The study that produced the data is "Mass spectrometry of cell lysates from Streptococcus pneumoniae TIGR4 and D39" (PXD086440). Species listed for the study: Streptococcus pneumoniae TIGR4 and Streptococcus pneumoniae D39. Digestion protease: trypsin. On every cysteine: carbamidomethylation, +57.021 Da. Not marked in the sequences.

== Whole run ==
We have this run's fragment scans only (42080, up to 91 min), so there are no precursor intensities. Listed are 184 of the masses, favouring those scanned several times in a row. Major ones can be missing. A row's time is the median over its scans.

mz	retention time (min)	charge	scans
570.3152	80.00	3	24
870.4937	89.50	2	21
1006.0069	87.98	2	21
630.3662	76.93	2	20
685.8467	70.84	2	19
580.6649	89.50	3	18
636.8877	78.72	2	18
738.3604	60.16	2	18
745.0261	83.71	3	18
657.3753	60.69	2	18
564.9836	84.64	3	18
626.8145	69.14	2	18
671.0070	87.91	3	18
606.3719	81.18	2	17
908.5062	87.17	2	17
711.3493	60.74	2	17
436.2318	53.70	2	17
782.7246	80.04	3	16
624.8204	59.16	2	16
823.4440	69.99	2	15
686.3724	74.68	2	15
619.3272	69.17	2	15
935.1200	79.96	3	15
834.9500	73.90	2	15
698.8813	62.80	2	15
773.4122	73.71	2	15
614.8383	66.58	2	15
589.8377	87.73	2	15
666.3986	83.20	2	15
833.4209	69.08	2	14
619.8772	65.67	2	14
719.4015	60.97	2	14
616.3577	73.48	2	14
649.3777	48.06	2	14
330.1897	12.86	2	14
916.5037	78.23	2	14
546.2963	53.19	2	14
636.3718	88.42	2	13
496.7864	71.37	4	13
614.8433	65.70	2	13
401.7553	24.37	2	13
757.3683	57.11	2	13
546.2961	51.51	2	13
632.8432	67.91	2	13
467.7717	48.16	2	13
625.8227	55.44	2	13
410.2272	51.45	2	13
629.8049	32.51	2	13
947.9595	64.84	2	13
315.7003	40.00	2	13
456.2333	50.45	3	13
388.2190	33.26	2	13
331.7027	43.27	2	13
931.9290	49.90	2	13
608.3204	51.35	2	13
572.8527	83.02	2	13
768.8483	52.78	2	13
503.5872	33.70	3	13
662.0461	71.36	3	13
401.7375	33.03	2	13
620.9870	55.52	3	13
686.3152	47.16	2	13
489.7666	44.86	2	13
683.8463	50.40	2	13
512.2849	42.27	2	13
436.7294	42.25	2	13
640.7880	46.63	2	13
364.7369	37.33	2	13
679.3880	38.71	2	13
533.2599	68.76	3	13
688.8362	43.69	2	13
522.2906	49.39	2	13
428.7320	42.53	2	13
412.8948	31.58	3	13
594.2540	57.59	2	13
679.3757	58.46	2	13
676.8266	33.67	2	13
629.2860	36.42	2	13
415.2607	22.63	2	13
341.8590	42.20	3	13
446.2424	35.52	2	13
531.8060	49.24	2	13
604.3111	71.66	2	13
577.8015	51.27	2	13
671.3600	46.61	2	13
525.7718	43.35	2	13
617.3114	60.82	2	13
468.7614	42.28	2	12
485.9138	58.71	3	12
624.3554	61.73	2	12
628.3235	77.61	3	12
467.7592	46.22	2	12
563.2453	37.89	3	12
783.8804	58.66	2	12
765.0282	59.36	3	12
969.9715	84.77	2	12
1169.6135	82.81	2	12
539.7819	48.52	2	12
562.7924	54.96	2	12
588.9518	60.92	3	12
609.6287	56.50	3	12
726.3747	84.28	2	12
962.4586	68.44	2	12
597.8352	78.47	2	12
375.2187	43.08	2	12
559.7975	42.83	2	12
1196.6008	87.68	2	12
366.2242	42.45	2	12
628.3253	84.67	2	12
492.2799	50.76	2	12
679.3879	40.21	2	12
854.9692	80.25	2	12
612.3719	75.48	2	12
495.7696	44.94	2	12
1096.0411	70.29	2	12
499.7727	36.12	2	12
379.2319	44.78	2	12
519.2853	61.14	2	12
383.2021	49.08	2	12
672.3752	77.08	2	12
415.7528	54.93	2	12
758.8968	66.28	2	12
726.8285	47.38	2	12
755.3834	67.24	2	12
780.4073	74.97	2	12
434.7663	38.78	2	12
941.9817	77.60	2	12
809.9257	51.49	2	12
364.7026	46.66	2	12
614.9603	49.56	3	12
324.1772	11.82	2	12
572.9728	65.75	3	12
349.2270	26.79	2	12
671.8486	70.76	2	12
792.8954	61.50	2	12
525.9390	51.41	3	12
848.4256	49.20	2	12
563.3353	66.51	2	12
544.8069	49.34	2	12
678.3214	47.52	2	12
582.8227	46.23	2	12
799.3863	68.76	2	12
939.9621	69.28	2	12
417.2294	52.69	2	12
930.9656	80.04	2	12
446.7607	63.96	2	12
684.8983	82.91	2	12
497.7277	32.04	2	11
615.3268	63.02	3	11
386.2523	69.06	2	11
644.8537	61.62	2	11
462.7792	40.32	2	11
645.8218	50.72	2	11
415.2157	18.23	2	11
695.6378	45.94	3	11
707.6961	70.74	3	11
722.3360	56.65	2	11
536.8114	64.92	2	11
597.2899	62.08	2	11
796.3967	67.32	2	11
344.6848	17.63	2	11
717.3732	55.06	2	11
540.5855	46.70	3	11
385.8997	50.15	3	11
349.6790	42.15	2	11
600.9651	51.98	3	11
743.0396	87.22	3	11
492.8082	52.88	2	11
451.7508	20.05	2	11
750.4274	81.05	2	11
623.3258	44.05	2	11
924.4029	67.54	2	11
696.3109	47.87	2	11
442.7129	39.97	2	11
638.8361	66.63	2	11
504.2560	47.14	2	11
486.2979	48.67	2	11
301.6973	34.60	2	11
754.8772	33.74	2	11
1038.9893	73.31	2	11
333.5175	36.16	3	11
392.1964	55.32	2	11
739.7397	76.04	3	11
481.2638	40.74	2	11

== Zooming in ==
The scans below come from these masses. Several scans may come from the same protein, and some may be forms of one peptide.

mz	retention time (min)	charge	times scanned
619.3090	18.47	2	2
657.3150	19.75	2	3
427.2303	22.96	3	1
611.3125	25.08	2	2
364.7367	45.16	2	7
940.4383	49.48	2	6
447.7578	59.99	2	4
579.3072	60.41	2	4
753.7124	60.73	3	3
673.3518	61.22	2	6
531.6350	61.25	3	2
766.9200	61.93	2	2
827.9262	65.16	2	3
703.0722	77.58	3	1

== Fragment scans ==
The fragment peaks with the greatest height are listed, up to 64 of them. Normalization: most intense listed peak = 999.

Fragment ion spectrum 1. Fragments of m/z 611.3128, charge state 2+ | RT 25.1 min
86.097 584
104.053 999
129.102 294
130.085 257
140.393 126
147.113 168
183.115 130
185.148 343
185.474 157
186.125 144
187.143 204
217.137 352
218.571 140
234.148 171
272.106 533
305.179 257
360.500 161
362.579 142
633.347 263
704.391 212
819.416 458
Explained peaks:
147.113 y_1
234.148 y_2
305.179 y_3
633.347 y_6
704.391 y_7
819.416 y_8
129.102 y_1-H2O
130.085 y_1-NH3
272.106 b_3-H2O
86.097 L/I immonium
104.053 M immonium
Sequences that fit:
1. GTMLDASQIASK, 99%

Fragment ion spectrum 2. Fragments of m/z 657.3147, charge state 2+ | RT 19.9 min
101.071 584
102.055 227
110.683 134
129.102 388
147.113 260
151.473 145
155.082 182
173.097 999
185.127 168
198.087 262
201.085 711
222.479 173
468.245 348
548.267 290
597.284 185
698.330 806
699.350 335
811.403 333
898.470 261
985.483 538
Explained peaks:
147.113 y_1
468.245 y_4
597.284 y_5
698.330 y_6
985.483 y_9
201.085 b_2
129.102 y_1-H2O
548.267 y_10-H2O++
101.071 Q immonium
102.055 E immonium
Sequences that fit:
1. AEQSSITESSFK, 99%

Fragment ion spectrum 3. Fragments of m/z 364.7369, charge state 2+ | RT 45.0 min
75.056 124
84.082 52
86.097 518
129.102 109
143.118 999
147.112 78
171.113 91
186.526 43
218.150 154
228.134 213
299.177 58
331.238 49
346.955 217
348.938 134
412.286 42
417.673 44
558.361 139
Explained peaks:
147.112 y_1
218.150 y_2
331.238 y_3
558.361 y_6
171.113 b_2
228.134 b_3
129.102 y_1-H2O
143.118 a_2
84.082 K-NH3 immonium
86.097 L/I immonium
Sequences that fit:
1. GIGGLLAK, 99%

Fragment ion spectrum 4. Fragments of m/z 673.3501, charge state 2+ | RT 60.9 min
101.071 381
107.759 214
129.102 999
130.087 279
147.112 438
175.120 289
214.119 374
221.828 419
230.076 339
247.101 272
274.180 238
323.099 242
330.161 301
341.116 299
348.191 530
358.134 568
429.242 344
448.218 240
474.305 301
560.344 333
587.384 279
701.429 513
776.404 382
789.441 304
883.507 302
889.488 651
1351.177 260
Explained peaks:
147.112 y_1
348.191 y_3
560.344 y_5
776.404 y_7
889.488 y_8
230.076 b_2
358.134 b_3
129.102 y_1-H2O
130.087 y_1-NH3
429.242 y_4-H2O
341.116 b_3-NH3
101.071 Q immonium
Sequences that fit:
1. DNQVITDIVSNK, 99%

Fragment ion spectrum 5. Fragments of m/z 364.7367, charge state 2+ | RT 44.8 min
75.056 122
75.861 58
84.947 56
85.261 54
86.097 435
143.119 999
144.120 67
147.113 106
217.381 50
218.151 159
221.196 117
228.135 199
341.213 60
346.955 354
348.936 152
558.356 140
Same precursor as scan 3 and at about the same time. The peaks in common include scan 3's b_3, y_1, y_2 and y_6.
Explained peaks:
147.113 y_1
218.151 y_2
558.356 y_6
228.135 b_3
143.119 a_2
86.097 L/I immonium
Sequences that fit:
1. GIGGLLAK, 95%

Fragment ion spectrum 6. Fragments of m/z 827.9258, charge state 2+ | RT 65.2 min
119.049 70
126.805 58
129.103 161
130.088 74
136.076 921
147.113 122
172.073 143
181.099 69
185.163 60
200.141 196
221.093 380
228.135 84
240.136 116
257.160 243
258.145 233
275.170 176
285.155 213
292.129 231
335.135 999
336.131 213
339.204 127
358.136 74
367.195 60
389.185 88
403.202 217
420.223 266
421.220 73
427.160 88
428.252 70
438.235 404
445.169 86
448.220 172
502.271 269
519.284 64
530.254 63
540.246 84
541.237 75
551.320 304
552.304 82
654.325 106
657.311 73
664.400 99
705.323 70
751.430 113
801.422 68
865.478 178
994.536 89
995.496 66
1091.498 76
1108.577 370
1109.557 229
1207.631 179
Explained peaks:
147.113 y_1
275.170 y_2
438.235 y_3
551.320 y_4
664.400 y_5
751.430 y_6
865.478 y_7
994.536 y_8
1108.577 y_9
1207.631 y_10
221.093 b_2
335.135 b_3
448.220 b_4
129.103 y_1-H2O
130.088 y_1-NH3
257.160 y_2-H2O
258.145 y_2-NH3
420.223 y_3-H2O
530.254 b_5-NH3
172.073 int GN
200.141 int NL-CO
228.135 int NL
285.155 int GNL
292.129 int YQ
358.136 int NEN
428.252 int NSLL
445.169 int NENS
136.076 Y immonium
Sequences that fit:
1. YGNLVNENSLLYQK, 99%

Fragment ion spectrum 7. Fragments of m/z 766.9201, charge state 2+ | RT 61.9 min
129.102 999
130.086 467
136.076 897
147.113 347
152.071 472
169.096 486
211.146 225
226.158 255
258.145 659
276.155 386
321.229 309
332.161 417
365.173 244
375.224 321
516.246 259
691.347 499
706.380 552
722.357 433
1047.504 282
Explained peaks:
147.113 y_1
276.155 y_2
375.224 y_3
226.158 b_2
129.102 y_1-H2O
130.086 y_1-NH3
258.145 y_2-H2O
321.229 b_3-H2O
Sequences that fit:
1. KPLFENLSGATVEK, 90%

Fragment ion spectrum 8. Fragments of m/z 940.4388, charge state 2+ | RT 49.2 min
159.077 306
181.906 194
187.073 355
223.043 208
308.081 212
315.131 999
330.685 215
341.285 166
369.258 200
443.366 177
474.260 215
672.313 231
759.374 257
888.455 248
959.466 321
Explained peaks:
474.260 y_4
888.455 y_8
959.466 y_9
187.073 b_2
315.131 b_3
159.077 a_2
Sequences that fit:
1. DAQIQDSYAEGDINNVK, 90%

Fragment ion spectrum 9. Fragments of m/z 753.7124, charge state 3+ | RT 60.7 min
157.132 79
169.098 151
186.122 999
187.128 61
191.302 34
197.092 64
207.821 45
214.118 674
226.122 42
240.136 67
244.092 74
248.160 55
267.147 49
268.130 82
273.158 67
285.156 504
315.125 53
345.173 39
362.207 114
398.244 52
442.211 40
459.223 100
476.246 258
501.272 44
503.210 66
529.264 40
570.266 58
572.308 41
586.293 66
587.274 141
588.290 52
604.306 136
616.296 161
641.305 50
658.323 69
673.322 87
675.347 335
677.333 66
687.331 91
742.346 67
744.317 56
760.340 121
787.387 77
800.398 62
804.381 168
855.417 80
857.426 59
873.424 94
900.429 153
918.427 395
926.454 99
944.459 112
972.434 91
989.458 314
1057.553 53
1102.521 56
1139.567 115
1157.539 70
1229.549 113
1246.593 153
Explained peaks:
248.160 y_2
362.207 y_3
476.246 y_4
604.306 y_5
675.347 y_6
804.381 y_7
918.427 y_8
989.458 y_9
1246.593 y_12
214.118 b_2
285.156 b_3
398.244 b_4
900.429 b_9
345.173 y_3-NH3
459.223 y_4-NH3
586.293 y_5-H2O
587.274 y_5-NH3
658.323 y_6-NH3
972.434 y_9-NH3
197.092 b_2-NH3
267.147 b_3-H2O
268.130 b_3-NH3
442.211 b_9-NH3++
1139.567 b_12-H2O
186.122 a_2
244.092 int NE
187.128 a_2 iso1
Sequences that fit:
1. NVAISGKDDIGSLANEAQNNTK, 99%

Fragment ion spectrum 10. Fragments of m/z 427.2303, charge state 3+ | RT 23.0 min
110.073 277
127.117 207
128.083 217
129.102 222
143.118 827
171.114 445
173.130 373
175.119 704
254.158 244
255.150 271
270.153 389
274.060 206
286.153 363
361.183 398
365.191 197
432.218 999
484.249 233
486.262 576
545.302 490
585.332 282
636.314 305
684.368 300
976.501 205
Explained peaks:
175.119 y_1
361.183 y_3
432.218 y_4
545.302 y_5
365.191 b_3
636.314 b_6
286.153 y_2-H2O
684.368 y_7-NH3
110.073 H immonium
Sequences that fit:
1. QVHVDGVLAGER, 99%

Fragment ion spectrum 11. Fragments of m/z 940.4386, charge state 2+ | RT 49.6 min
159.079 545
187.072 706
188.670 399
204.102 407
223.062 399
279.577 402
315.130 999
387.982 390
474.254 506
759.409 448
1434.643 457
Explained peaks:
759.409 y_7
187.072 b_2
315.130 b_3
1434.643 y_13-H2O
159.079 a_2
Sequences that fit:
1. DAQIQDSYAEGDINNVK, 60%

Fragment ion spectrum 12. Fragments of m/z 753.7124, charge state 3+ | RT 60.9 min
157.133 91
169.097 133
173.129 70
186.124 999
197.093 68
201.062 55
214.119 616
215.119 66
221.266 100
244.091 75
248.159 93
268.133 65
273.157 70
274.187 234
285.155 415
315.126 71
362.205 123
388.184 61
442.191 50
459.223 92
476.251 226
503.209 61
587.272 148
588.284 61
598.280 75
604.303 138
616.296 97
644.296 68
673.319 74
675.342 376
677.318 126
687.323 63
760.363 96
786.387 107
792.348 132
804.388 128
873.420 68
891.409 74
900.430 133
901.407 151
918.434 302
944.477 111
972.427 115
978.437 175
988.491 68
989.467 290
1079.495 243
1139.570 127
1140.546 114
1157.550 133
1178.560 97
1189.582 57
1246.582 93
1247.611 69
Same precursor as scan 9 and at about the same time. The peaks in common include scan 9's y_3, y_4, y_5, y_6, y_7, y_8, y_9 and y_12.
Explained peaks:
248.159 y_2
362.205 y_3
476.251 y_4
604.303 y_5
675.342 y_6
804.388 y_7
918.434 y_8
989.467 y_9
1189.582 y_11
1246.582 y_12
214.119 b_2
285.155 b_3
900.430 b_9
459.223 y_4-NH3
587.272 y_5-NH3
786.387 y_7-H2O
901.407 y_8-NH3
972.427 y_9-NH3
197.093 b_2-NH3
268.133 b_3-NH3
1139.570 b_12-H2O
1140.546 b_12-NH3
186.124 a_2
244.091 int NE
273.157 int SGK
388.184 int SGKD
Sequences that fit:
1. NVAISGKDDIGSLANEAQNNTK, 99%

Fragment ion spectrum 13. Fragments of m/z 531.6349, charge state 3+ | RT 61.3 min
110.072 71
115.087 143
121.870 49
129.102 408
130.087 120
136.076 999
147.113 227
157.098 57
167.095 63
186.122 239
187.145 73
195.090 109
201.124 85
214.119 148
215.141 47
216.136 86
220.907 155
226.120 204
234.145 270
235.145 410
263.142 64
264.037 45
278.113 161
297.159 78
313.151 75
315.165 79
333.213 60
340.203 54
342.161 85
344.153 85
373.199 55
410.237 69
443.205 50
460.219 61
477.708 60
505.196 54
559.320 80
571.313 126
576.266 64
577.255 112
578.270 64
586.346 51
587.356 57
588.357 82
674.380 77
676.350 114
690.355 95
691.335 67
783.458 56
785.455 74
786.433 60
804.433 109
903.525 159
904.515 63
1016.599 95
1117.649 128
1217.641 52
Explained peaks:
147.113 y_1
234.145 y_2
333.213 y_3
676.350 y_6
804.433 y_7
903.525 y_8
1016.599 y_9
1117.649 y_10
559.320 y_10++
263.142 b_2
129.102 y_1-H2O
130.087 y_1-NH3
216.136 y_2-H2O
786.433 y_7-H2O
235.145 a_2
186.122 int NV-CO
201.124 int VT
214.119 int NV
278.113 int YN
315.165 int NVT
136.076 Y immonium
Sequences that fit:
1. VYNVTLVKDEVVSK, 99%

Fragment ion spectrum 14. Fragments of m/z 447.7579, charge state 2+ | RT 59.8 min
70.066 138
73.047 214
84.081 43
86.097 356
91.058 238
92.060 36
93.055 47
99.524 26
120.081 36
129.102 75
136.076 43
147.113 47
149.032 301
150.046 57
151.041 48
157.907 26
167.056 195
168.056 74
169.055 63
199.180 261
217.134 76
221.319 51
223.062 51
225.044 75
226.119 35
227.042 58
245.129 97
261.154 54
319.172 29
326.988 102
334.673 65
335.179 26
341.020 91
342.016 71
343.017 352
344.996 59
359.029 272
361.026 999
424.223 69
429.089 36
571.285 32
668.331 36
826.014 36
Explained peaks:
147.113 y_1
261.154 y_2
424.223 y_3
571.285 y_4
668.331 y_5
334.673 y_5++
129.102 y_1-H2O
199.180 a_2
70.066 P immonium
84.081 K-NH3 immonium
86.097 L/I immonium
120.081 F immonium
136.076 Y immonium
Sequences that fit:
1. LIPFYNK, 50%
2. LLPFYNK, 50%
I/L variants: identical fragment masses.

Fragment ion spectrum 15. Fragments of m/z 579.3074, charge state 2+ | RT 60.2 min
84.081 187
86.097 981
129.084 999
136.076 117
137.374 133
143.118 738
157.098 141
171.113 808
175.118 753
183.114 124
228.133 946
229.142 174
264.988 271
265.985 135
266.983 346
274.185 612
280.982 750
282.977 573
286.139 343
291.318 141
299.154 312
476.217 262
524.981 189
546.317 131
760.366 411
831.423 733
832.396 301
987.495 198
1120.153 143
Explained peaks:
175.118 y_1
476.217 y_3
760.366 y_6
831.423 y_7
987.495 y_9
171.113 b_2
228.133 b_3
143.118 a_2
157.098 int GV
86.097 L/I immonium
Sequences that fit:
1. VAGVAGNLWDR, 99%

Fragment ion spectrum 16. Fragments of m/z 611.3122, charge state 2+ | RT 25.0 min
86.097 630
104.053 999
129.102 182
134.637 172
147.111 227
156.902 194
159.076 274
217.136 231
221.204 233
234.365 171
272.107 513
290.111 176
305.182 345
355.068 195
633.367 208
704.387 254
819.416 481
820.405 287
Same precursor as scan 1 and at about the same time. The peaks in common include scan 1's y_1, y_3, y_7 and y_8.
Explained peaks:
147.111 y_1
305.182 y_3
633.367 y_6
704.387 y_7
819.416 y_8
159.076 b_2
290.111 b_3
129.102 y_1-H2O
272.107 b_3-H2O
86.097 L/I immonium
104.053 M immonium
Sequences that fit:
1. GTMLDASQIASK, 99%

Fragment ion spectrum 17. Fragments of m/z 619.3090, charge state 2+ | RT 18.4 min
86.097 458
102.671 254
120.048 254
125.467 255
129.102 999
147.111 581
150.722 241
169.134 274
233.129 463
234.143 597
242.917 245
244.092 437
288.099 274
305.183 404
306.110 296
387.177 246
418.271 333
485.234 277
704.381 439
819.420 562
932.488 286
Relative to scan 1, the neutral mass is about 15.99 Da heavier. The peaks in common include that scan's y_1, y_2, y_3, y_7 and y_8.
Explained peaks:
147.111 y_1
234.143 y_2
305.183 y_3
418.271 y_4
704.381 y_7
819.420 y_8
932.488 y_9
306.110 b_3
129.102 y_1-H2O
288.099 b_3-H2O
86.097 L/I immonium
Sequences that fit:
1. GTM[Oxidation]LDASQIASK, 99%

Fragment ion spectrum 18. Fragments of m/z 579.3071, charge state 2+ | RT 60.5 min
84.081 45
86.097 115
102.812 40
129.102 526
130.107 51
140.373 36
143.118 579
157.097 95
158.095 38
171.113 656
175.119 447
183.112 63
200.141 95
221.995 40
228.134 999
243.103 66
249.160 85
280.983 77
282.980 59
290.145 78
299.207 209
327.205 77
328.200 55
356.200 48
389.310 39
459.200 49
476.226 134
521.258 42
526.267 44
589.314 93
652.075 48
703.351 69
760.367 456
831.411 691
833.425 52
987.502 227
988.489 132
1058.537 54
The same precursor as scan 15 and at about the same time. Recurring here: scan 15's b_2, b_3, y_1, y_3, y_6, y_7 and y_9.
Explained peaks:
175.119 y_1
290.145 y_2
476.226 y_3
589.314 y_4
703.351 y_5
760.367 y_6
831.411 y_7
987.502 y_9
1058.537 y_10
171.113 b_2
228.134 b_3
327.205 b_4
158.095 y_1-NH3
459.200 y_3-NH3
521.258 y_10-NH3++
143.118 a_2
200.141 a_3
299.207 a_4
129.102 int GV-CO
157.097 int GV
86.097 L/I immonium
130.107 int GV-CO iso1
Sequences that fit:
1. VAGVAGNLWDR, 99%

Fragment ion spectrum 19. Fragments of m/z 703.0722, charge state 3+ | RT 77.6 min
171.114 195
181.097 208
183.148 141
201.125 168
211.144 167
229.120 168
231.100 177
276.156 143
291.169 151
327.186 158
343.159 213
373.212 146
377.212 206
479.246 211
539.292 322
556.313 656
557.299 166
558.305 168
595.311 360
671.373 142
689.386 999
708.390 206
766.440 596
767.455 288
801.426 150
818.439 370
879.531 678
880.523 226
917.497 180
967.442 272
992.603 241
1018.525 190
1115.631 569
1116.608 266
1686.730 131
Explained peaks:
291.169 y_3
479.246 y_5
689.386 y_7
818.439 y_8
917.497 y_9
1018.525 y_10
558.305 y_11++
671.373 y_13++
556.313 b_5
327.186 b_6++
766.440 b_7
879.531 b_8
992.603 b_9
767.455 y_15-H2O++
539.292 b_5-NH3
183.148 int PL-CO
201.125 int TV
211.144 int PL
229.120 int VE
Sequences that fit:
1. KAEINPLILPTVEPLSTSGK, 99%

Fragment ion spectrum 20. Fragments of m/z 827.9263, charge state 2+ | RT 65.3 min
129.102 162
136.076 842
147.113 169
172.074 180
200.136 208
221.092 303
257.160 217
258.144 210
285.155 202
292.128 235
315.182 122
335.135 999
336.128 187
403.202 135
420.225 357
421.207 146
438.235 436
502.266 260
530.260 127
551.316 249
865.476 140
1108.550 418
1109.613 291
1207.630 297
The same precursor as scan 6 and at about the same time. Recurring here: that scan's b_2, b_3, y_1, y_3, y_4, y_7 and y_10.
Explained peaks:
147.113 y_1
438.235 y_3
551.316 y_4
865.476 y_7
1207.630 y_10
221.092 b_2
335.135 b_3
129.102 y_1-H2O
257.160 y_2-H2O
258.144 y_2-NH3
420.225 y_3-H2O
421.207 y_3-NH3
530.260 b_5-NH3
285.155 int GNL
292.128 int YQ
136.076 Y immonium
Sequences that fit:
1. YGNLVNENSLLYQK, 99%

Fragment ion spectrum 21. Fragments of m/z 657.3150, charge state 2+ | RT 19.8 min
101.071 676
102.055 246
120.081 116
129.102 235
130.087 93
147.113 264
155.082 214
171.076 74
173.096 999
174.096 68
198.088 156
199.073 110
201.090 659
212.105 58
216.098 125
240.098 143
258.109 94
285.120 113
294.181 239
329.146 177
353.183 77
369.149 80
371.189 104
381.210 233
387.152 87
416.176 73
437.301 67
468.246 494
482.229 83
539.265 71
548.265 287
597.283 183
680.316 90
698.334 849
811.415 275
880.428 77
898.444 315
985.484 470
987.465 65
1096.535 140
The same precursor as scan 2 and at about the same time. Shared peaks include that scan's b_2, y_1, y_4, y_5, y_6 and y_9.
Explained peaks:
147.113 y_1
294.181 y_2
381.210 y_3
468.246 y_4
597.283 y_5
698.334 y_6
811.415 y_7
898.444 y_8
985.484 y_9
201.090 b_2
329.146 b_3
416.176 b_4
129.102 y_1-H2O
130.087 y_1-NH3
680.316 y_6-H2O
880.428 y_8-H2O
1096.535 y_10-NH3
548.265 y_10-H2O++
198.088 int QS-H2O
216.098 int QS
240.098 int EQ-H2O
258.109 int EQ
101.071 Q immonium
102.055 E immonium
120.081 F immonium
Sequences that fit:
1. AEQSSITESSFK, 99%

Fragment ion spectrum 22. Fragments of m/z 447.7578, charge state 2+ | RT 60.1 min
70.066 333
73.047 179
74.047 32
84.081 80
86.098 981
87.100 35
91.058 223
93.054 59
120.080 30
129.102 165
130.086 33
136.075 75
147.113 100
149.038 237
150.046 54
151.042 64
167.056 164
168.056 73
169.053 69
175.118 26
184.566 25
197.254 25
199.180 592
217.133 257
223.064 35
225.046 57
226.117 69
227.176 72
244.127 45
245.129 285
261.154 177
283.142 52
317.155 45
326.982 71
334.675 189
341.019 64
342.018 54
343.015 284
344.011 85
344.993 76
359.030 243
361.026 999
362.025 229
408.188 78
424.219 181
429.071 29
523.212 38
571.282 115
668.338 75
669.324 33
Explained peaks:
147.113 y_1
261.154 y_2
424.219 y_3
571.282 y_4
668.338 y_5
334.675 y_5++
227.176 b_2
129.102 y_1-H2O
130.086 y_1-NH3
244.127 y_2-NH3
199.180 a_2
408.188 int PFY
70.066 P immonium
84.081 K-NH3 immonium
86.098 L/I immonium
120.080 F immonium
136.075 Y immonium
87.100 L/I immonium iso1
Sequences that fit:
1. LIPFYNK, 50%
2. LLPFYNK, 50%
I/L variants: identical fragment masses.

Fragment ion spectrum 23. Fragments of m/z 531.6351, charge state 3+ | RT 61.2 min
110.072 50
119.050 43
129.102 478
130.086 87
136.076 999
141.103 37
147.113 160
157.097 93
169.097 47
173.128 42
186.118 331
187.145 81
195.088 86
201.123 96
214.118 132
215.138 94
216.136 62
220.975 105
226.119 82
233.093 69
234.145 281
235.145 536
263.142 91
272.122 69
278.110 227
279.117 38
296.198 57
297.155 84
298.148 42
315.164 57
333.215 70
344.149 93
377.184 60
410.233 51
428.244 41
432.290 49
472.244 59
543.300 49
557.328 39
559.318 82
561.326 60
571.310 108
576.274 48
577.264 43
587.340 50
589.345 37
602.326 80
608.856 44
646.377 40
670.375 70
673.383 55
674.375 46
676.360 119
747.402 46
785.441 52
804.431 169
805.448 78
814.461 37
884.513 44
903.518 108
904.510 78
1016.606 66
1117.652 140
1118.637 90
The same precursor as scan 13 and at about the same time. Recurring here: that scan's y_2, y_3, y_6, y_7, y_8, y_9, y_10 and y_10++.
Explained peaks:
147.113 y_1
234.145 y_2
333.215 y_3
432.290 y_4
561.326 y_5
676.360 y_6
804.431 y_7
903.518 y_8
1016.606 y_9
1117.652 y_10
559.318 y_10++
608.856 y_11++
747.402 y_13++
263.142 b_2
377.184 b_3
129.102 y_1-H2O
130.086 y_1-NH3
216.136 y_2-H2O
235.145 a_2
173.128 int VT-CO
187.145 int TL-CO
201.123 int VT
214.118 int NV
215.138 int TL
344.149 int DEV
472.244 int VKDE
136.076 Y immonium
Sequences that fit:
1. VYNVTLVKDEVVSK, 99%

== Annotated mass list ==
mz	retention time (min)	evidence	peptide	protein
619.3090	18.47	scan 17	GTM[Oxidation]LDASQIASK	iga
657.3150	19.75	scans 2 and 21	AEQSSITESSFK	iga
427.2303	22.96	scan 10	QVHVDGVLAGER	iga
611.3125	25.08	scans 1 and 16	GTMLDASQIASK	iga
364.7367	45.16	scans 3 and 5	GIGGLLAK	iga
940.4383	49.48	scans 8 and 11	DAQIQDSYAEGDINNVK	iga
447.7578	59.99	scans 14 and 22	LIPFYNK (I or L uncertain)	iga (or a close relative)
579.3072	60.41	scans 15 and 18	VAGVAGNLWDR	iga
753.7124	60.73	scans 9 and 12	NVAISGKDDIGSLANEAQNNTK	iga
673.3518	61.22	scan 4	DNQVITDIVSNK	iga
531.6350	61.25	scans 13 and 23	VYNVTLVKDEVVSK	iga
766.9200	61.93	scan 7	KPLFENLSGATVEK	iga
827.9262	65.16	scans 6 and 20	YGNLVNENSLLYQK	iga
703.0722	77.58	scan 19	KAEINPLILPTVEPLSTSGK	iga

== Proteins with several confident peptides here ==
- Scans 1, 2, 3, 4, 5, 6, 7, 8, 9, 10, 12, 13, 14, 15, 16, 17, 18, 19, 20, 21, 22 and 23: 13 peptides of Immunoglobulin A1 protease (iga, Q97QP7). These scans cover residues 884-897, 902-923, 926-957, 1016-1032, 1037-1047, 1094-1107, 1114-1145, 1170-1176, 1182-1195 and 1205-1216 of its 2004 residues. 1 of the peptides could also come from a close relative. Scan 11 may belong here too.